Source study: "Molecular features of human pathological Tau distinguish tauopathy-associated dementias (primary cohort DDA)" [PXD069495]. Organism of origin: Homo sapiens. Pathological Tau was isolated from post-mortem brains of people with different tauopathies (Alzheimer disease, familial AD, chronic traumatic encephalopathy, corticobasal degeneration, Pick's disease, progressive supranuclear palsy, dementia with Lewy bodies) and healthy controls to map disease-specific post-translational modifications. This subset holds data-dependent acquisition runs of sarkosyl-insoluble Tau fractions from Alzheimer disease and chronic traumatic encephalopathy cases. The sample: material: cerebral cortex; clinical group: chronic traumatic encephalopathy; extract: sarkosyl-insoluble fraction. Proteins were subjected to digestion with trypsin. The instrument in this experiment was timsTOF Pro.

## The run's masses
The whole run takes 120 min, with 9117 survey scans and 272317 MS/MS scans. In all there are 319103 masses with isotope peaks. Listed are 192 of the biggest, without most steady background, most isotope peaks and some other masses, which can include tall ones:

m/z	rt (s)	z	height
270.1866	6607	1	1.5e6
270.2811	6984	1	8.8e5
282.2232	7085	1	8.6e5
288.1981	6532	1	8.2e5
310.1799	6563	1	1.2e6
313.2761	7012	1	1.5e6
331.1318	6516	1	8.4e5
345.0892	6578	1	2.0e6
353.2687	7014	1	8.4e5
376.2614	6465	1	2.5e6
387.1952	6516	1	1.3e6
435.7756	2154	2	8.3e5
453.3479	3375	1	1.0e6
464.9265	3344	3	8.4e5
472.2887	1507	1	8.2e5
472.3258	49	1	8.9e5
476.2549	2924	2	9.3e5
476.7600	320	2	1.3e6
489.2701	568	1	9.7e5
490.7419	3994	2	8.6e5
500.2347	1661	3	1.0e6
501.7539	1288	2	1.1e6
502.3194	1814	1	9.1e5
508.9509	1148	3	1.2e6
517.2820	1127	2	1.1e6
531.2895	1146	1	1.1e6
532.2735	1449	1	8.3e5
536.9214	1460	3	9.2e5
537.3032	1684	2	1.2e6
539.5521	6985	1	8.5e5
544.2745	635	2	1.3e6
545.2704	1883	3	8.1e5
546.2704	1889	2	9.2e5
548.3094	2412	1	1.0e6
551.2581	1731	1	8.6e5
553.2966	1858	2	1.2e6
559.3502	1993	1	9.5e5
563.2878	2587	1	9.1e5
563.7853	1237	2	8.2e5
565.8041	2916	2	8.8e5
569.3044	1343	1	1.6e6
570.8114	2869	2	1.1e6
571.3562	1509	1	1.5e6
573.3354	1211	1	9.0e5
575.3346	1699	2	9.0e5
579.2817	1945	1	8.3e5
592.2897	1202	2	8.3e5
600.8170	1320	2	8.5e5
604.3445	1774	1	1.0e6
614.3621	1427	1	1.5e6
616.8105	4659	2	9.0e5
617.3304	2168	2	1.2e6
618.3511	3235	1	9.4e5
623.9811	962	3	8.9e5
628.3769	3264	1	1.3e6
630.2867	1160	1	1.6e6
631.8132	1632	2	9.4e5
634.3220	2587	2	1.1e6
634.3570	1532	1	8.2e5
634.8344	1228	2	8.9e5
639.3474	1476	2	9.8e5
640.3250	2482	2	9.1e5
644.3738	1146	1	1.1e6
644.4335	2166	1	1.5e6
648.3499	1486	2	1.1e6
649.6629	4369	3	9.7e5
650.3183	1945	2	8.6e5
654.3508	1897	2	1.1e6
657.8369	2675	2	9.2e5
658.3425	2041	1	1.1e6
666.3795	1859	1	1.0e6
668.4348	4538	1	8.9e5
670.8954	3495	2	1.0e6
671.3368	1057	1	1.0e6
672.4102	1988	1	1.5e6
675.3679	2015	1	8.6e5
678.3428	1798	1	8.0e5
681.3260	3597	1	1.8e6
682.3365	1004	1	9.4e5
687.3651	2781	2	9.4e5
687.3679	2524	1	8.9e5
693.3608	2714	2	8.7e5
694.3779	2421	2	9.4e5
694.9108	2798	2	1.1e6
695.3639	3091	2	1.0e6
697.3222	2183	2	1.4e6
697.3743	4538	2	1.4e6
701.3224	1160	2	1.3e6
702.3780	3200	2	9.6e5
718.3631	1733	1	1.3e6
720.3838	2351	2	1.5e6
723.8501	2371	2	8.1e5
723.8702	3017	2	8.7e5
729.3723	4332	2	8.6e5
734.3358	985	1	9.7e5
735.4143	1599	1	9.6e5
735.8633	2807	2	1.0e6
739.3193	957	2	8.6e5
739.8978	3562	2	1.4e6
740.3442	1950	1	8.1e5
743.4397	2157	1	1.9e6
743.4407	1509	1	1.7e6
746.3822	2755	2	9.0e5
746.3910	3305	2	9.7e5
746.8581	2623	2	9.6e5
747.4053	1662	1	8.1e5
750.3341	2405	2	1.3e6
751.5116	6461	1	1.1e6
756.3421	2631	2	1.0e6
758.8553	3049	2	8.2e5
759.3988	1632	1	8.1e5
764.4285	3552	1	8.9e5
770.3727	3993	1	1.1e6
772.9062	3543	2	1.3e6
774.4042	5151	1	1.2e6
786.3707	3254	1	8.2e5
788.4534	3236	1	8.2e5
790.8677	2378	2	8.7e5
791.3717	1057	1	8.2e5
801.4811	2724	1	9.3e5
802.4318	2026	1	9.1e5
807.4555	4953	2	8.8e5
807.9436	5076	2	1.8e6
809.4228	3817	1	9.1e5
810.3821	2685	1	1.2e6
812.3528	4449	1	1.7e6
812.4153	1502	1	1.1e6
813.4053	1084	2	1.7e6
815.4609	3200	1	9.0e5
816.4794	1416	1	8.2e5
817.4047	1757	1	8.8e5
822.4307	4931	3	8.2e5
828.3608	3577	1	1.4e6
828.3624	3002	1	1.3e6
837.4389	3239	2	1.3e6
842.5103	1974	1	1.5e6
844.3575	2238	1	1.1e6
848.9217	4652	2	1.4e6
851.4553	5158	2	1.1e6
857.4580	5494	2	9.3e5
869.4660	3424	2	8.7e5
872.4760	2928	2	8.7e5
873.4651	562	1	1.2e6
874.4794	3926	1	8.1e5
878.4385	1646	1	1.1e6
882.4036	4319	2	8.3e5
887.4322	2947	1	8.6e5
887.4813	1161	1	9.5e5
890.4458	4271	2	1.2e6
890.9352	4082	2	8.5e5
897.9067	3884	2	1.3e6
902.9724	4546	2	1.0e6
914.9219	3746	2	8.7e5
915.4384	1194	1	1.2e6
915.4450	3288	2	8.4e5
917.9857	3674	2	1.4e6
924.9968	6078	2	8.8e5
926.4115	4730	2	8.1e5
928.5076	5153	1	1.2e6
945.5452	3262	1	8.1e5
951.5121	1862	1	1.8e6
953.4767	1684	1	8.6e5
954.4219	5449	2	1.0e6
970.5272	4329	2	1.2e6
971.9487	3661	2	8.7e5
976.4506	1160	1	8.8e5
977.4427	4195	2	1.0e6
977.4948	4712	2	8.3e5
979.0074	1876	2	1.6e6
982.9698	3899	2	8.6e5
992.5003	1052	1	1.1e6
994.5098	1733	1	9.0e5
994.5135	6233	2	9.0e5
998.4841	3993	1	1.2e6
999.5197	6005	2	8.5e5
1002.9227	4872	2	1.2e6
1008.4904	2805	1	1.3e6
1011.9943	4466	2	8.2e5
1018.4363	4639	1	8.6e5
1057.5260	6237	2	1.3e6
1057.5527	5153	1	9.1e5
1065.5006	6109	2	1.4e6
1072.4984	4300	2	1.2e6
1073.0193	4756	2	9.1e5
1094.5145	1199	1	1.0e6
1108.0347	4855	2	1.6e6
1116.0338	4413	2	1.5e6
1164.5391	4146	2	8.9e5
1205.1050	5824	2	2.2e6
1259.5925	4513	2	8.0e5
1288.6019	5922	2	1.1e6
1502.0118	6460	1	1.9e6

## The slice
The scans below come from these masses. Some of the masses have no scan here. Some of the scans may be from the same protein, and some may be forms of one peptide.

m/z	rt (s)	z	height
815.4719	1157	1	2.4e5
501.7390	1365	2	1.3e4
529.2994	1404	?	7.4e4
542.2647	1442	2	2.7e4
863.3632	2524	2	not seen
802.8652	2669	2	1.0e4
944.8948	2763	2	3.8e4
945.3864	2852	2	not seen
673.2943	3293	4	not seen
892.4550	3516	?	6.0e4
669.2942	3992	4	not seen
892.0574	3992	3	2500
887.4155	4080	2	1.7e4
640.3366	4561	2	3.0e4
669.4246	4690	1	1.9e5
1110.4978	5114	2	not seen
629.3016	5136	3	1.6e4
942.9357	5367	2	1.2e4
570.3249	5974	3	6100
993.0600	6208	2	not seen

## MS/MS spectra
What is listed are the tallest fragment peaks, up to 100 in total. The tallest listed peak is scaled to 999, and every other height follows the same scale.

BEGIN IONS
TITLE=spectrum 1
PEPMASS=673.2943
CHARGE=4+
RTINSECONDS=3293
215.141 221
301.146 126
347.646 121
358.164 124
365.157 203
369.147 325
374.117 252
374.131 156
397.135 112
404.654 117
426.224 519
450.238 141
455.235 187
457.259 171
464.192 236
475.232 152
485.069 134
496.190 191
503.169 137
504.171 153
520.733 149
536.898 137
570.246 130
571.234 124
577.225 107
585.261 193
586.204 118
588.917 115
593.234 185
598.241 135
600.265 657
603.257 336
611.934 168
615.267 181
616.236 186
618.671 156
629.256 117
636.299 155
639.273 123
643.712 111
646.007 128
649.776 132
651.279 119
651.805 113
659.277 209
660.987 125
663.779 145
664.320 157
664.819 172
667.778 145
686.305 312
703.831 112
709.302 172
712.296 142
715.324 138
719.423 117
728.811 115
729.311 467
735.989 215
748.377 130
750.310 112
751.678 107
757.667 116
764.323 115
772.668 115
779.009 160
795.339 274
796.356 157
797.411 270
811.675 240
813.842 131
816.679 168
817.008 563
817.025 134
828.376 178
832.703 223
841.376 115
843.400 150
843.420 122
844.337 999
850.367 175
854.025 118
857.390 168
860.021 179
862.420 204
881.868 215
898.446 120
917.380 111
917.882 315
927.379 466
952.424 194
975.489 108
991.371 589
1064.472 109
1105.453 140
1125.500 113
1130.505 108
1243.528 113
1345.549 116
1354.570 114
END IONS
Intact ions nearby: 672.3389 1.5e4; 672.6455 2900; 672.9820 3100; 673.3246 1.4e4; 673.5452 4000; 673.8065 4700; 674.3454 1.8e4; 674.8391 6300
What it could be: {"LEDEEQLAHQYETIM[+15.9949]DEC[+71.0371]GHGR": "99%"}
Source protein: Synaptic vesicle glycoprotein 2B (SV2B, Q7L1I2)
Identified fragments:
y7 844.337
y5 600.265
y8 991.371
y4 426.224
y6 729.311
y8-64 927.379
y10^2 603.257
int(EDE) 374.117
y8-64^2 464.192
a2 215.141
y14^2 881.868
y6^2 365.157
y8^2 496.190
y15^3 611.934
y20^3 816.679
b7 857.390
y11^2 667.778
b5-18 598.241
b3 358.164
y15^2 917.380

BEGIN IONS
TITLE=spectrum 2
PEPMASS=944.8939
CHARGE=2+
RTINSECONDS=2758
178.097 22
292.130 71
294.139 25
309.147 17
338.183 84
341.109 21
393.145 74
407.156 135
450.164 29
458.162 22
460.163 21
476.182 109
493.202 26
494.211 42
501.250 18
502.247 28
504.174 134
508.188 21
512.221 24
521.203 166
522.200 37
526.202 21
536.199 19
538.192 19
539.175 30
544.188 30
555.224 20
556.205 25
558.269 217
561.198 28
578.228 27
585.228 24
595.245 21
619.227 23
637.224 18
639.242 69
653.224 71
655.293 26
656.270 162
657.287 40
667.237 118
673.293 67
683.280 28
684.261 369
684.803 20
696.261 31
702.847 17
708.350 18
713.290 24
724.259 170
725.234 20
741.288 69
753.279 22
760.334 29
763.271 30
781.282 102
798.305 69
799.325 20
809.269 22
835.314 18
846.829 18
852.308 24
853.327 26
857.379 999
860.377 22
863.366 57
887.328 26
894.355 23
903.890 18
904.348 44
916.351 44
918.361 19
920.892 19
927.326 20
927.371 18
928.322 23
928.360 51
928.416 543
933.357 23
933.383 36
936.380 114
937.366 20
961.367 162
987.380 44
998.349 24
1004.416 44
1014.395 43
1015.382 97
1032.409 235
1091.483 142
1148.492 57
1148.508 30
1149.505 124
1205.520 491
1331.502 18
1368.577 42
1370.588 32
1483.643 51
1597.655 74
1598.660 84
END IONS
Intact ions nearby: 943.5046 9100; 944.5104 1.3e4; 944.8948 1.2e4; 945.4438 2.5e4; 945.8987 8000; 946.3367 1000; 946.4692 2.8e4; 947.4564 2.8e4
What it could be: {"YQDNYGGYAPSDGYYR": "99%"}
Source protein: Synaptic vesicle glycoprotein 2B (SV2B, Q7L1I2)
Identified fragments:
y7 857.379
y8 928.416
y11 1205.520
b5 684.261
b9 1032.409
y4 558.269
b6-17 724.259
b4 521.203
y5-17 656.270
b8 961.367
y9 1091.483
b3 407.156
b4-17 504.174
b5-17 667.237
parent-17^2 936.380
b7-17 781.282
b9-17 1015.382
y2 338.183
y14 13C 1598.660
y14 1597.655
b2 292.130
b7 798.305
b6 741.288
y5 673.293
y15^2 863.366
a9 1004.416
b9-18 1014.395
y12 1368.577
y10 1148.508
int(DNYG) 450.164
y6 760.334
y5-18 655.293
a4 493.202
a6 713.290
y14^2 799.325
y12^2 684.803
y3 501.250
b12 1331.502

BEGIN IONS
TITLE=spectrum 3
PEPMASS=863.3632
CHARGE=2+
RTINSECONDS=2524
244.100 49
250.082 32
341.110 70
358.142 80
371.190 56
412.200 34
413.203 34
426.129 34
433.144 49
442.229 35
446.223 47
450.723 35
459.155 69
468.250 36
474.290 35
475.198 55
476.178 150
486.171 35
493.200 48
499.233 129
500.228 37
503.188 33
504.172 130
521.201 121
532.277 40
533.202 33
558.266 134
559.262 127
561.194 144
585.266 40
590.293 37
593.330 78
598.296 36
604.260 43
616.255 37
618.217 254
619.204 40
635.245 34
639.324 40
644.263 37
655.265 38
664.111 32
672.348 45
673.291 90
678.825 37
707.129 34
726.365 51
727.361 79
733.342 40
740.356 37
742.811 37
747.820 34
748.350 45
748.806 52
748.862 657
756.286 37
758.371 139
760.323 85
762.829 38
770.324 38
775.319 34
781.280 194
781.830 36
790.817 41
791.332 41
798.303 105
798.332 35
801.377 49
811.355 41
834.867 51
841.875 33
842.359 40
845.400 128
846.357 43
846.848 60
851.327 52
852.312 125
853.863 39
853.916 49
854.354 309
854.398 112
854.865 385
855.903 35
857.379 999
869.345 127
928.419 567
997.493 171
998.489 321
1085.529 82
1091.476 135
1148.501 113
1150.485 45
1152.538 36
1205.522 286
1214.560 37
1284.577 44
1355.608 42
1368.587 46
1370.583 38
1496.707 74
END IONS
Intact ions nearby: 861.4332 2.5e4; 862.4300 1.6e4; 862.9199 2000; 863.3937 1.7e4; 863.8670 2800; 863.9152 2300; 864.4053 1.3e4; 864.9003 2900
Relative to scan 2, this peptide measures about 163.06 Da lighter. Recurring here: that scan's y5, y6, y7, y8, y9, y10, y11 and y12. Shifted by that mass: scan 2's b4 to 358.142 (b3 here), b5 to 521.201 (b4 here), b7 to 635.245 (b6 here), b8 to 798.303 (b7 here), b9 to 869.345 (b8 here).
What it could be: {"QDNYGGYAPSDGYYR": "99%"}
Source protein: Synaptic vesicle glycoprotein 2B (SV2B, Q7L1I2)
Identified fragments:
y7 857.379
y8 928.419
parent-18^2 854.354
y11 1205.522
b6-17 618.217
b7-17 781.280
b5-17 561.194
y9 1091.476
y4 558.266
b4-17 504.172
b8 869.345
b8-17 852.312
b4 521.201
y10 1148.501
b7 798.303
y5 673.291
y6 760.323
b3 358.142
b3-17 341.110
b8-18 851.327
y12 1368.587
y14-17^2 790.817
b6 635.245
b4-18 503.188

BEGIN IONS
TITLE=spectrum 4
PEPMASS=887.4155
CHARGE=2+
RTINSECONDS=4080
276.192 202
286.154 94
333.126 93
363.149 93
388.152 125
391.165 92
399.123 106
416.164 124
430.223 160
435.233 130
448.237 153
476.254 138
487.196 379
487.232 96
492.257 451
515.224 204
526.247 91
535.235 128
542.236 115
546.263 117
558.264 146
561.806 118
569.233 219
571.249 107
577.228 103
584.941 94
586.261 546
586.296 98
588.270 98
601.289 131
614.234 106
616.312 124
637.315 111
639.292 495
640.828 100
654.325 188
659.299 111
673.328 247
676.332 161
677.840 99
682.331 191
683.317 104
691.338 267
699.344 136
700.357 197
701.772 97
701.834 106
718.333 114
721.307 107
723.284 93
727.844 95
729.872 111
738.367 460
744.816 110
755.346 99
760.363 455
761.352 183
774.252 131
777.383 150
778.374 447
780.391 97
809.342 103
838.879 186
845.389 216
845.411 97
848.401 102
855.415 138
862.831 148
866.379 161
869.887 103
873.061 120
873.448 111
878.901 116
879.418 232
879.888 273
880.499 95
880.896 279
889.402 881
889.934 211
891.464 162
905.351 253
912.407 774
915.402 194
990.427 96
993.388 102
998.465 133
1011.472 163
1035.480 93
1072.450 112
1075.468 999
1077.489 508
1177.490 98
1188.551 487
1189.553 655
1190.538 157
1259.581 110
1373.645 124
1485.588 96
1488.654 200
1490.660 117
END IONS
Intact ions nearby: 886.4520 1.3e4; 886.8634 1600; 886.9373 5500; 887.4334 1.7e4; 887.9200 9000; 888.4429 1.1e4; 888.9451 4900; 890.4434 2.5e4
What it could be: {"VWDNALYC[+71.0371]VM[+15.9949]GPYR": "99%"}
Source protein: Synaptic vesicle glycoprotein 2B (SV2B, Q7L1I2)
Identified fragments:
y8 1075.468
y7 912.407
y9 13C 1189.553
b5 586.261
y5 639.292
y9 1188.551
y6 738.367
y4 492.257
int(WDNA) 487.196
b5-17 569.233
b7-17 845.389
b4 515.224
y12 1488.654
y8-64 1011.472
a5 558.264
b6 699.344
y3 435.233
y11 1373.645
parent-17^2 878.901
y10 1259.581
y7-64 848.401
a4 487.232
b2 286.154

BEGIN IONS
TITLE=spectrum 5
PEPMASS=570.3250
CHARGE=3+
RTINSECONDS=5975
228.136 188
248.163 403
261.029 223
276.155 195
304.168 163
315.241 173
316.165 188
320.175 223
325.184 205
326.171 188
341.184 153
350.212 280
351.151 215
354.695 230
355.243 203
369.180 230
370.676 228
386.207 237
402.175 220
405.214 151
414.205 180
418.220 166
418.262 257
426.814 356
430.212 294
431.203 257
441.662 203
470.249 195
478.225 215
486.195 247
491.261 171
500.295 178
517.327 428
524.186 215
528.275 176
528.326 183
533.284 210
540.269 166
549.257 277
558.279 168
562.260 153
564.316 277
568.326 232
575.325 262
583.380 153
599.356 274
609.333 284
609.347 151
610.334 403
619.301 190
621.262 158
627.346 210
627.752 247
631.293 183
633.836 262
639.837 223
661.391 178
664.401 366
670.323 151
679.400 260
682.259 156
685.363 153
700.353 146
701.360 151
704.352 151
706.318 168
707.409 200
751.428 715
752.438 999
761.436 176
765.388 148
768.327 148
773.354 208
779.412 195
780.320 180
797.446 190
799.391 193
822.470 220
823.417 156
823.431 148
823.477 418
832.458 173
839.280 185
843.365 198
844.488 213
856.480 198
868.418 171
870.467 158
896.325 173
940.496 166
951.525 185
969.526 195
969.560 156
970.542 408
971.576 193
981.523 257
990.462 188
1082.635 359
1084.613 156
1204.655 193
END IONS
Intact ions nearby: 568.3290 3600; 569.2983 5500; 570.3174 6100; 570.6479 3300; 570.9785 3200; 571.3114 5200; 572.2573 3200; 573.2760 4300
What it could be: {"GAILGNTIFASFVGITK": "99%"}
Source protein: Synaptic vesicle glycoprotein 2B (SV2B, Q7L1I2)
Identified fragments:
y7 751.428
y5 517.327
y2 248.163
y6 664.401
y10 1082.635
b7-18 609.333
parent-18^3 564.316
y4 418.262
y8 822.470
b7 627.346
y9 969.526
y9-18 951.525
b9-17 870.467

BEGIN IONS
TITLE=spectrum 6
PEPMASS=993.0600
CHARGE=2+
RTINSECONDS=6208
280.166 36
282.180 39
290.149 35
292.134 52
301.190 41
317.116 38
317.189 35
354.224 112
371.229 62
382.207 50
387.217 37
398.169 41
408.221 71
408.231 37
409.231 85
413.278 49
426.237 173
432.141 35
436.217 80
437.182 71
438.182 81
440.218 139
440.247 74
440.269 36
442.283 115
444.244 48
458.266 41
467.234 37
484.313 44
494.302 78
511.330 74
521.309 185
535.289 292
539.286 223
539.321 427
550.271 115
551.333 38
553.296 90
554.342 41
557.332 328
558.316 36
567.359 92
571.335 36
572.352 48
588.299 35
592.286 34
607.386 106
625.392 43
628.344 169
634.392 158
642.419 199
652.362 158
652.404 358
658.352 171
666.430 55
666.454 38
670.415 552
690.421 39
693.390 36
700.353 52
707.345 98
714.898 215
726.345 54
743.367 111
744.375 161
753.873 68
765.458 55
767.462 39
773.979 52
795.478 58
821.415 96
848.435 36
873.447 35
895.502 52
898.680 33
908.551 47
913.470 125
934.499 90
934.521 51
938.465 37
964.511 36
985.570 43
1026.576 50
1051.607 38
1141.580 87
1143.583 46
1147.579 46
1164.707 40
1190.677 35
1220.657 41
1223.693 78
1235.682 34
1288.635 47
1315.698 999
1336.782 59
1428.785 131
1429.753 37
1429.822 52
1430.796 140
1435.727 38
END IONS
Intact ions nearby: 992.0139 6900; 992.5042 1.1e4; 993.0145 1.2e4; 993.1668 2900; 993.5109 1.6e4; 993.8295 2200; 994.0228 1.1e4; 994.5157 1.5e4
What it could be: {"LGSLSVLPGNIISALLM[+15.9949]DR": "99%"}
Source protein: Synaptic vesicle glycoprotein 2B (SV2B, Q7L1I2)
Identified fragments:
y12 1315.698
b7 670.415
b6-18 539.321
b7-18 652.404
b6 557.332
y13^2 714.898
a7 642.419
y12^2 658.352
y13 1428.785
y4 550.271
y7 821.415
y8 934.499
b5-18 440.247
y3 437.182
b4 371.229
int(LPGN) 382.207
int(LSVL) 413.278
b5 458.266
b12 1164.707
b8 767.462
b11 1051.607
y2 290.149

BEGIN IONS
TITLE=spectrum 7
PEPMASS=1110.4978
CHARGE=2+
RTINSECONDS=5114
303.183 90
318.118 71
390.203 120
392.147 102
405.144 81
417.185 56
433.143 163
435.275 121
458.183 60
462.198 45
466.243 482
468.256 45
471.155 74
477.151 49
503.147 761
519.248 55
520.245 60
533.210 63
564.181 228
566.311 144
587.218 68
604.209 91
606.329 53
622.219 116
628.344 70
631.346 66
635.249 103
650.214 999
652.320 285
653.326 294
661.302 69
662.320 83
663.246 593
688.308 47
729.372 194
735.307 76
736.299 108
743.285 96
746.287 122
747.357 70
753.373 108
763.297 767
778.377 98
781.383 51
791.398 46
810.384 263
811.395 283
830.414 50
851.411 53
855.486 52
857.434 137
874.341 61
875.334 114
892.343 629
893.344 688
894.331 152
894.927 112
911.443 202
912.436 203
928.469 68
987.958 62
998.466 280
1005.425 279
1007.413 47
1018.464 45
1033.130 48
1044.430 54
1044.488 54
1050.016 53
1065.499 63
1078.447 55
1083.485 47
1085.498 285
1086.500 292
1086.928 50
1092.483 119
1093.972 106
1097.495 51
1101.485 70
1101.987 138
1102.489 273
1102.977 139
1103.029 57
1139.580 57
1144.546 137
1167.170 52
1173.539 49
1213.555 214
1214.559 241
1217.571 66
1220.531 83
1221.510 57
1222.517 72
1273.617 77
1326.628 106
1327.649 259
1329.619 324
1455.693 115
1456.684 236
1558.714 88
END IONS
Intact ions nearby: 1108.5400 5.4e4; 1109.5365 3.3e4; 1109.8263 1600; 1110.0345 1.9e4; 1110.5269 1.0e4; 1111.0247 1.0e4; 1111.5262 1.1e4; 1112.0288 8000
What it could be: {"QMDEFIEIQ[+0.9840]SSTGTWYQR": "95%"}
Source protein: Synaptic vesicle glycoprotein 2B (SV2B, Q7L1I2)
Identified fragments:
y3 466.243
y9 13C 1086.500
y9 1085.498
y4 652.320
y8 998.466
parent-17^2 13C 1102.489
y6 810.384
y11 1327.649
y10 1214.559
y12 1456.684
y7 911.443
parent-17^2 1101.987
y5 753.373
y2 303.183
b10 1222.517
parent-18^2 1101.485

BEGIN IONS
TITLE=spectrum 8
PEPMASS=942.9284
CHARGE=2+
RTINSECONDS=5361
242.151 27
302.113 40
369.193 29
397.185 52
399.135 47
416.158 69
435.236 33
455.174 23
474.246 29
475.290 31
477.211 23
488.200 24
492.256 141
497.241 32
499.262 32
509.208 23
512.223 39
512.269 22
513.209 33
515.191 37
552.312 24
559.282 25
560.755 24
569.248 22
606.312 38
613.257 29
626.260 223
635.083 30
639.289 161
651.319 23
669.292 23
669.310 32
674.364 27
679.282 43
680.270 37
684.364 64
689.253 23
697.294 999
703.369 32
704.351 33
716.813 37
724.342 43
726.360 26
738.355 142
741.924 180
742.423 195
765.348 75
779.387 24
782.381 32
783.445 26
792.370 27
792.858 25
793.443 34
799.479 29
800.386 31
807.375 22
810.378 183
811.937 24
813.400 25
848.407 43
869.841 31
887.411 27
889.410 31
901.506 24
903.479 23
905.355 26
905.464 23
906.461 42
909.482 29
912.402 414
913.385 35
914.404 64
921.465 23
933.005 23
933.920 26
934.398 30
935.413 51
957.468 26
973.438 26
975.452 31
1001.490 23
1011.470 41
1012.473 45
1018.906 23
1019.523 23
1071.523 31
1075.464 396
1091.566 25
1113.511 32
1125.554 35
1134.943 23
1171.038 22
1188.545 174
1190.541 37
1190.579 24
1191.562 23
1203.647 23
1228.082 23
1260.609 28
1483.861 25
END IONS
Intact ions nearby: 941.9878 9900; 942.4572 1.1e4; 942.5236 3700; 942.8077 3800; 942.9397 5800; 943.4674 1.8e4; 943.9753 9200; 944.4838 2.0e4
Against scan 4, this peptide measures about 111.03 Da heavier. Recurring here: scan 4's y3, y4, y5, y6, y7, y8 and y9. Shifted by that mass: that scan's b2 to 397.185 (b3 here), b4 to 626.260 (b5 here), b5 to 697.294 (b6 here), b6 to 810.378 (b7 here).
What it could be: {"[-17.0265]-QVWDNALYC[+71.0371]VM[+15.9949]GPYR": "99%"}
Source protein: Synaptic vesicle glycoprotein 2B (SV2B, Q7L1I2)
Identified fragments:
b6 697.294
y7 912.402
y8 1075.464
b5 626.260
b7 810.378
y9 1188.545
y5 639.289
y6 738.355
y4 492.256
int(WDN) 416.158
b3 397.185
y8-64 13C 1012.473
y7-64 848.407
b6-18 679.282
y8-64 1011.470
int(WD) 302.113
b4 512.223
b6-17 680.270
y3 435.236
a7 782.381
parent-17^2 934.398
a3 369.193
y4-18 474.246
y6-64 674.364
b7-18 792.370
y14^2 887.411
parent-18^2 933.920
b8 973.438

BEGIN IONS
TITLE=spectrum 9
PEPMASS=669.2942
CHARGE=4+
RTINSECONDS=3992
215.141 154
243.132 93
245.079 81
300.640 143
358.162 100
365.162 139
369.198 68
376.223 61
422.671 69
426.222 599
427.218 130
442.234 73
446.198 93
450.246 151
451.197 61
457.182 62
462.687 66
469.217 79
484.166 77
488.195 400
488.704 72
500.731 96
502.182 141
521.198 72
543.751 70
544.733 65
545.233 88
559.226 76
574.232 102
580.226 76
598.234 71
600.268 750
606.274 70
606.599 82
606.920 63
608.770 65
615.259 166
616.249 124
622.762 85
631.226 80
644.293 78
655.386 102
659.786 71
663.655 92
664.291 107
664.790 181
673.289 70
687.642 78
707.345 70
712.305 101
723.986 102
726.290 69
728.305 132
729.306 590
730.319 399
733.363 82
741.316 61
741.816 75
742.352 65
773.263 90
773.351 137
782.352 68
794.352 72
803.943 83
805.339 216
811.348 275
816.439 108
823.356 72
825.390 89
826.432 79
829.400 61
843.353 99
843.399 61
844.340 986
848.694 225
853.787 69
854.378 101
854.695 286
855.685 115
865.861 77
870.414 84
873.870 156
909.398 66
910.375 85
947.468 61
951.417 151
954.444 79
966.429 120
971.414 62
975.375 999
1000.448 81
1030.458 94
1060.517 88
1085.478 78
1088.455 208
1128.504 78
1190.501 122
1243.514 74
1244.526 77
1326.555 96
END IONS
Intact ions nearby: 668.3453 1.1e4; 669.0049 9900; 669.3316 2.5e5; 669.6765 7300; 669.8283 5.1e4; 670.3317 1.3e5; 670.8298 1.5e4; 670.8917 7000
Against scan 1, the neutral mass is about 16.00 Da lighter. Recurring here: scan 1's b3, y4, y5, y6, y6^2 and y7. Shifted by that mass, divided by the ion's charge: that scan's y8 to 975.375, y8^2 to 488.195, y11^2 to 659.786, y14^2 to 873.870, y15^2 to 909.398.
What it could be: {"LEDEEQLAHQYETIMDEC[+71.0371]GHGR": "99%"}
Source protein: Synaptic vesicle glycoprotein 2B (SV2B, Q7L1I2)
Identified fragments:
y8 975.375
y7 844.340
y5 600.268
y4 426.222
y6 729.306
y8^2 488.195
y20^3 811.348
y13^2 805.339
y9 1088.455
parent-18^4 664.790
y14^2 873.870
a2 215.141
int(QLAH) 450.246
y5^2 300.640
int(DEEQ) 502.182
y6^2 365.162
b5 616.249
b3 358.162
b2 243.132
y9^2 13C 545.233
y15^3 606.599
int(ED) 245.079
y16^3 644.293
y18-18^2 1085.478
y12^2 13C 741.816
int(EQLA) 442.234
y11^2 659.786
b5-18 598.234
b6-18 726.290
y7^2 422.671
y3 369.198
y15^2 909.398
y9^2 544.733
y12^2 741.316

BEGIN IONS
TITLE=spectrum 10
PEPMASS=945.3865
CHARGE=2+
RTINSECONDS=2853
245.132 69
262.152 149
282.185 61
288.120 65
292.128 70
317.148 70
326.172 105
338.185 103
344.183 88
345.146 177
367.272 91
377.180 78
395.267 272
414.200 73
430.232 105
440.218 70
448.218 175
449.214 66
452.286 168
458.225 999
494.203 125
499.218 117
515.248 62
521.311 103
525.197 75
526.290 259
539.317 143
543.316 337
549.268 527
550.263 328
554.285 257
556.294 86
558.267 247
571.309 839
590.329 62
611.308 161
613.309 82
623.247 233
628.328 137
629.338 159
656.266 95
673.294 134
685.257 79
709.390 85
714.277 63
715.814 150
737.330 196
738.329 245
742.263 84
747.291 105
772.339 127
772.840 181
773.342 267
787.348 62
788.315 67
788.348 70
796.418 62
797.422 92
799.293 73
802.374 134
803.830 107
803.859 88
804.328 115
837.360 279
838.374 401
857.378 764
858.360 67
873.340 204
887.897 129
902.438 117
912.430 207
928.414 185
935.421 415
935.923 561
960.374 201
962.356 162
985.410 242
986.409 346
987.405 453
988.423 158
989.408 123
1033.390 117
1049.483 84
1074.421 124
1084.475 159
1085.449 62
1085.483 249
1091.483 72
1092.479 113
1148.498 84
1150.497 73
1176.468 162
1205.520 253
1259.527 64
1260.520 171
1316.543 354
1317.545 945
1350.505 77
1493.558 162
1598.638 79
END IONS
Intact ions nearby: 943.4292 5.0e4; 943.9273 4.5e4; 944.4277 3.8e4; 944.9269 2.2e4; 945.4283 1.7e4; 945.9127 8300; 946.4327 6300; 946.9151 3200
Relative to scan 2, the neutral mass is about 0.99 Da heavier. Shared peaks include scan 2's y2, y4, y5, y7, y8, y9, y10 and y11. Shifted by that mass: scan 2's b6 to 742.263, b7 to 799.293, b8 to 962.356, b9 to 1033.390, y14 to 1598.638.
What it could be: {"YQDN[+0.9840]YGGYAPSDGYYR": "85%"}
Source protein: Synaptic vesicle glycoprotein 2B (SV2B, Q7L1I2)
Identified fragments:
y7 857.378
y11 1205.520
y4 558.267
y8 928.414
b8 962.356
y5 673.294
b9 1033.390
y2 338.185
y5-17 656.266
y10 1148.498
b6 742.263
y14 1598.638
b7 799.293
y9 1091.483
b2 292.128
a6 714.277

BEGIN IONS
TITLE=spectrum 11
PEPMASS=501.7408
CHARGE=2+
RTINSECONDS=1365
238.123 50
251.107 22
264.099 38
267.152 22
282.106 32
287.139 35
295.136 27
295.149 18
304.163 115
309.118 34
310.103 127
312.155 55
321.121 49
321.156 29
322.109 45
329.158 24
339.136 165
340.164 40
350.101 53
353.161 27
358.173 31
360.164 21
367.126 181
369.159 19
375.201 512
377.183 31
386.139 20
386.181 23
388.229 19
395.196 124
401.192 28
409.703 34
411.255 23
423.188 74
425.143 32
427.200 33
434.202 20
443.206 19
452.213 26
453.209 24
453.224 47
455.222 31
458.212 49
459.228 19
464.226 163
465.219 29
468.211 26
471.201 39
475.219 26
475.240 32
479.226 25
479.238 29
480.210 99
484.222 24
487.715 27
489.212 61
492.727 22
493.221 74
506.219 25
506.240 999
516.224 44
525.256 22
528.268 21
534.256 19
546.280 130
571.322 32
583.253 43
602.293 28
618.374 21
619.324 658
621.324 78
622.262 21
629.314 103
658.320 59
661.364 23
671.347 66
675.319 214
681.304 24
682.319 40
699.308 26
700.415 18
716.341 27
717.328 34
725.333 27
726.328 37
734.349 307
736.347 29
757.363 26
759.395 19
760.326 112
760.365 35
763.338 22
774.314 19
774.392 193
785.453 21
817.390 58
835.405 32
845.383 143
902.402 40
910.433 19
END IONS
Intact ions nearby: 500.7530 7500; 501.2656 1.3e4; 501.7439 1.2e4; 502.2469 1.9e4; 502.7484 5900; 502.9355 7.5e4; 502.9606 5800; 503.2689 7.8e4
What it could be: not identified

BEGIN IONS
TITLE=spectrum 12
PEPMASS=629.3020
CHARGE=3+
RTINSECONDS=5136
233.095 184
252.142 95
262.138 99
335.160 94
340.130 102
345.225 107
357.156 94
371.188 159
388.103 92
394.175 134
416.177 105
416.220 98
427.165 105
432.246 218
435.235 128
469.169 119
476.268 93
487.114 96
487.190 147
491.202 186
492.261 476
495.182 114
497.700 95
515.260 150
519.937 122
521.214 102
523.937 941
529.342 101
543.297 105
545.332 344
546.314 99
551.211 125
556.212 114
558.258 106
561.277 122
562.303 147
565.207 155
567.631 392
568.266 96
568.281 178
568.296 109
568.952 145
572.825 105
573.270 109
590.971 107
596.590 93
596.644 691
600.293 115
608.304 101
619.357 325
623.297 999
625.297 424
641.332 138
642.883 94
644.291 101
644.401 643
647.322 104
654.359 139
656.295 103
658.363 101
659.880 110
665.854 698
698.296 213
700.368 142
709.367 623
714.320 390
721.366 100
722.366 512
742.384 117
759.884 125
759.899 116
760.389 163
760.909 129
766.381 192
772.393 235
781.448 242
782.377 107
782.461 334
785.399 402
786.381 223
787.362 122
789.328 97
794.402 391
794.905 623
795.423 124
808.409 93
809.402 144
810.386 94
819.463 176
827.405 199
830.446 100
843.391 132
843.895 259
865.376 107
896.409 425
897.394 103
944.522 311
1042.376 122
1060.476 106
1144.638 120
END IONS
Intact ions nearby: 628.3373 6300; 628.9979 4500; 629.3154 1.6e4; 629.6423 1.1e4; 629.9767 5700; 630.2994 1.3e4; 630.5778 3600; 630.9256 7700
What it could be: {"QVWDNALYC[+71.0371]VMGPYR": "99%"}
Source protein: Synaptic vesicle glycoprotein 2B (SV2B, Q7L1I2)
Identified fragments:
y5 623.297
y6 722.366
y4 492.261
y7 896.409
b6 714.320
b7 827.405
y3 435.235

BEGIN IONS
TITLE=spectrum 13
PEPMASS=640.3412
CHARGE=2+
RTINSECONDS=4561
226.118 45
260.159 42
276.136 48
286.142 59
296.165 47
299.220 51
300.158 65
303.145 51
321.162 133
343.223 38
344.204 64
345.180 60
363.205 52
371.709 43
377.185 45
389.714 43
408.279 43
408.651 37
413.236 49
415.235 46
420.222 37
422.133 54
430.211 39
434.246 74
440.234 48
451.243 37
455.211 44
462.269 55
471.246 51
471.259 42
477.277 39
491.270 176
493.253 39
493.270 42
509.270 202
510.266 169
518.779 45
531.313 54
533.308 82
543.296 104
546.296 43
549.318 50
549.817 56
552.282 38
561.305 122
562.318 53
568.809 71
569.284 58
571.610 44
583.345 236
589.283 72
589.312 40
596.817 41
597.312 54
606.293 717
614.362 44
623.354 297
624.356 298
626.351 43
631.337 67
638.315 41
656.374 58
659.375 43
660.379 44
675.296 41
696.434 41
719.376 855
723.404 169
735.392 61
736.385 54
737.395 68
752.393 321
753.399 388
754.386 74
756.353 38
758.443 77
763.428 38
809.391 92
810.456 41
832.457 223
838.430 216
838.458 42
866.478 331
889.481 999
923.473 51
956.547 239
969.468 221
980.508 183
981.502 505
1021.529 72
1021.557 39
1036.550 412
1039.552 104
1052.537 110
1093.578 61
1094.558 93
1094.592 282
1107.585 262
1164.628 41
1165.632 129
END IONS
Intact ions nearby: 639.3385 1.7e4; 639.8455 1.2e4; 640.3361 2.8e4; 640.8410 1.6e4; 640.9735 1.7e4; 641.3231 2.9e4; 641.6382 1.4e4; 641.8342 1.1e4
What it could be: {"ATAFGILN[+0.9840]GLC[+71.0371]K": "99%"}
Source protein: Synaptic vesicle glycoprotein 2B (SV2B, Q7L1I2)
Identified fragments:
y8 889.481
y6 719.376
y5 606.293
y9 1036.550
y10 1107.585
y7 832.457
y4 491.270
y9-17^2 510.266
y2 321.162
b6 561.305
b6-18 543.296
a6 533.308
y3 434.246
parent-18^2 631.337
int(LN[+0.9840]G) 286.142
b7-18 656.374
int(AFG) 276.136
int(TAFG) 377.185
y9^2 518.779
b3-18 226.118
b5-18 430.211

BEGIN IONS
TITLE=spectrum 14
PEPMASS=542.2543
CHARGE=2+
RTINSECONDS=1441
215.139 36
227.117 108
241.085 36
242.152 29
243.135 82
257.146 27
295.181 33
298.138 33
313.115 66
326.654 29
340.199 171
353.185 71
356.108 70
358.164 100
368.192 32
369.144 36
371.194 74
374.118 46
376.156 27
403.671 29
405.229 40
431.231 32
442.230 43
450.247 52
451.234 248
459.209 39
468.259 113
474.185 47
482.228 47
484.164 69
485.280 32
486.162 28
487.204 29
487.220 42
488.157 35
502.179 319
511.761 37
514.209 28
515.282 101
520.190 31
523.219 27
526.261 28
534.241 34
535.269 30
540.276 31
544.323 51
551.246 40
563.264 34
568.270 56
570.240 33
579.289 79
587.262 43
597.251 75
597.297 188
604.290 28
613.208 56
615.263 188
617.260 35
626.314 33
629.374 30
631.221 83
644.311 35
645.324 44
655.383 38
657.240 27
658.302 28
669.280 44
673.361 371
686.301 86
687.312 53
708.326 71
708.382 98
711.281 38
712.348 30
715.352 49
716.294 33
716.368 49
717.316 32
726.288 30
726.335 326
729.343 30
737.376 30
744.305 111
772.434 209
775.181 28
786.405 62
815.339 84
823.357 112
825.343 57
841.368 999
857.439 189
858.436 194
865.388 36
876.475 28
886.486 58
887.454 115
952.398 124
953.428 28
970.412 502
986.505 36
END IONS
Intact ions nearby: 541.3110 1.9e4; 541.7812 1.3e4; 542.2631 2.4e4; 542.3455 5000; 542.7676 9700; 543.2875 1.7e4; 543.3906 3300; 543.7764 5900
What it could be: {"LEDEEQLAH": "99%"}
Source protein: Synaptic vesicle glycoprotein 2B (SV2B, Q7L1I2)
Identified fragments:
y7 841.368
y8 970.412
y6 726.335
int(DEEQ) 502.179
y4-17 451.234
y5 597.297
y3 340.199
y8-18 952.398
y4 468.259
y7-18 823.357
b6 744.305
y2 227.117
b3 358.164
b2 243.135
y5-18 579.289
int(EQL) 371.194
int(EQL-18) 353.185
y6-18 708.326
int(EDE-18) 356.108
y4-18 450.247
int(EDE) 374.118
int(EQLA) 442.230
a4 459.209
a2 215.139
b6-18 726.288
b4 487.204
int(QL) 242.152

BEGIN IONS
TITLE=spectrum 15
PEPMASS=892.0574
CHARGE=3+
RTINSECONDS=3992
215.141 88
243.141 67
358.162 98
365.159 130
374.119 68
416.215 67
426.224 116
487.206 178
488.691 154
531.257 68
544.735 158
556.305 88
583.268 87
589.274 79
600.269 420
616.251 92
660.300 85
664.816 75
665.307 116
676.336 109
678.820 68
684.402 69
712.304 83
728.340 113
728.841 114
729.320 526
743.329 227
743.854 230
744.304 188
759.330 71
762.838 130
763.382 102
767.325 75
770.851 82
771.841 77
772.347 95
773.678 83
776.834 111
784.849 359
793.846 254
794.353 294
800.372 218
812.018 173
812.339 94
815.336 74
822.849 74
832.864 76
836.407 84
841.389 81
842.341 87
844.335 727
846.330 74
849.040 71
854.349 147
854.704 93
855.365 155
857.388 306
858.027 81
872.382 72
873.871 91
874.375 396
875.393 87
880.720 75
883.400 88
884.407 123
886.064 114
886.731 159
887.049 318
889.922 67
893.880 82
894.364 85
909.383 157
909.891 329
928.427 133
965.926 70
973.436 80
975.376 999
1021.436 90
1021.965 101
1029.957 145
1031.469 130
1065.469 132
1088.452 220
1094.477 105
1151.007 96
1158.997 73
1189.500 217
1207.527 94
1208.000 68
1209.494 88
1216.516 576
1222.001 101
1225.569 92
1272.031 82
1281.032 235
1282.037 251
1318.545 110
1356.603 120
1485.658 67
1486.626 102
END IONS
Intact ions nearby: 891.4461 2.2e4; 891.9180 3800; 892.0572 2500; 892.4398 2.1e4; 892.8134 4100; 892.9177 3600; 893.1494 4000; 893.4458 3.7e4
Same neutral mass as scan 9, at another charge and at about the same time. Recurring here: that scan's y6, y6^2, y7, y8, y9, y9^2, y14^2 and y15^2.
What it could be: {"LEDEEQLAHQYETIMDEC[+71.0371]GHGR": "99%"}
Source protein: Synaptic vesicle glycoprotein 2B (SV2B, Q7L1I2)
Identified fragments:
y8 975.376
y7 844.335
y20^2 1216.516
y6 729.320
y5 600.269
b13-18^2 784.849
y15^2 13C 909.891
b7 857.388
b13^2 13C 794.353
b13^2 793.846
y21^2 1281.032
b12^2 743.329
y9 1088.452
y10 1189.500
b6 744.304
b4 487.206
y9^2 544.735
y15^2 909.383
y17^2 1029.957
b8 928.427
b9 1065.469
y6^2 365.159
b11 1356.603
y4 426.224
parent-18^3 886.064
y11 1318.545
y18^2 1094.477
b20^2 1222.001
b3 358.162
y20-18^2 1207.527
b5 616.251
y14^2 873.871
y17-17^2 1021.436
a2 215.141
y21-18^2 1272.031
b14-18^2 841.389
b16^2 973.436
y19^2 1158.997
y16^2 965.926
int(EDE) 374.119
b11^2 678.820
y20-17^2 1208.000
b12 1485.658

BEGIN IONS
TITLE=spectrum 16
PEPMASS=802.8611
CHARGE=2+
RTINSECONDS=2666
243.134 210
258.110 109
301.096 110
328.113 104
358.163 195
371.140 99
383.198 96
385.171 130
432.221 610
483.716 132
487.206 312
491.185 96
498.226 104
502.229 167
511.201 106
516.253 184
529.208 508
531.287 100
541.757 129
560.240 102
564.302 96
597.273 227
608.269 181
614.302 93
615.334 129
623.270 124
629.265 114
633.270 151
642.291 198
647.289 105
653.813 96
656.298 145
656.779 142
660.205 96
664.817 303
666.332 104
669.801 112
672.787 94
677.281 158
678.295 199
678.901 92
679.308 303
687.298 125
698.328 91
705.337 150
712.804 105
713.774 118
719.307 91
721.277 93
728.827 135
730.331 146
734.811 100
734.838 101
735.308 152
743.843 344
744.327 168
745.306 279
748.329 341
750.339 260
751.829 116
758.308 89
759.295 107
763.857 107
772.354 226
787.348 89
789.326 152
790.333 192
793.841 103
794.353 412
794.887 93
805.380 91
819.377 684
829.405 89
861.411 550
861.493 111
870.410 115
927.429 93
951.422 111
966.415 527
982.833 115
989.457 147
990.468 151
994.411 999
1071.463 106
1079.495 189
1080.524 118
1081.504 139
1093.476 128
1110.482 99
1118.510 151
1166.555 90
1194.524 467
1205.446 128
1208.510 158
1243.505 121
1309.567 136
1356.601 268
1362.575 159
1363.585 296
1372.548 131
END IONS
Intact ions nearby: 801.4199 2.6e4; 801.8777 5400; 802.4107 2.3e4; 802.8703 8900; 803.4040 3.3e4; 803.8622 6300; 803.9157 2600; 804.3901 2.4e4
Relative to scan 14, the neutral mass is about 521.21 Da heavier. Recurring here: that scan's b2, b3 and b4. Moved by the same mass: scan 14's y2 to 748.329 (y6 here), y3 to 861.411 (y7 here), y4 to 989.457 (y8 here), y5 to 1118.510 (y9 here), y7 to 1362.575 (y11 here).
What it could be: {"LEDEEQLAHQYET": "99%"}
Source protein: Synaptic vesicle glycoprotein 2B (SV2B, Q7L1I2)
Identified fragments:
y7 861.411
parent-17^2 794.353
y6 748.329
b4 487.206
b11 1356.601
b10^2 597.273
b2 243.134
b3 358.163
y11 1362.575
y5 677.281
b12-17^2 13C 735.308
y8 13C 990.468
y9 1118.510
y8 989.457
b11-18^2 669.801
parent-18^2 793.841
b12-17^2 734.811
y11-18^2 672.787

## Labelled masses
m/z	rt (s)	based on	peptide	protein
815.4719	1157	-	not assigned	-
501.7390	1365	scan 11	not assigned	-
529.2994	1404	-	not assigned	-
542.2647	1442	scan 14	LEDEEQLAH	SV2B
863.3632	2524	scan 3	QDNYGGYAPSDGYYR	SV2B
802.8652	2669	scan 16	LEDEEQLAHQYET	SV2B
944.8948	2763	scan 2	YQDNYGGYAPSDGYYR	SV2B
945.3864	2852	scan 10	YQDN[+0.9840]YGGYAPSDGYYR	SV2B
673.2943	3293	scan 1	LEDEEQLAHQYETIM[+15.9949]DEC[+71.0371]GHGR	SV2B
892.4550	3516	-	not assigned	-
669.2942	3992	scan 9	LEDEEQLAHQYETIMDEC[+71.0371]GHGR	SV2B
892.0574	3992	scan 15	LEDEEQLAHQYETIMDEC[+71.0371]GHGR	SV2B
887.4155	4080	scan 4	VWDNALYC[+71.0371]VM[+15.9949]GPYR	SV2B
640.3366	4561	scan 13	ATAFGILN[+0.9840]GLC[+71.0371]K	SV2B
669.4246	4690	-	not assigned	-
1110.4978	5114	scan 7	QMDEFIEIQ[+0.9840]SSTGTWYQR	SV2B
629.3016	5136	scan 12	QVWDNALYC[+71.0371]VMGPYR	SV2B
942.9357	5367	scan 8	[-17.0265]-QVWDNALYC[+71.0371]VM[+15.9949]GPYR	SV2B
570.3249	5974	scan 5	GAILGNTIFASFVGITK	SV2B
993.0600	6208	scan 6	LGSLSVLPGNIISALLM[+15.9949]DR	SV2B

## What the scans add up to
- Scans 1, 2, 3, 4, 5, 6, 7, 8, 9, 10, 12, 13, 14, 15 and 16: 11 peptides of Synaptic vesicle glycoprotein 2B (SV2B, Q7L1I2). These scans cover residues 6-21, 85-106, 345-362, 373-387, 544-562, 624-635 and 637-653 of its 683 residues.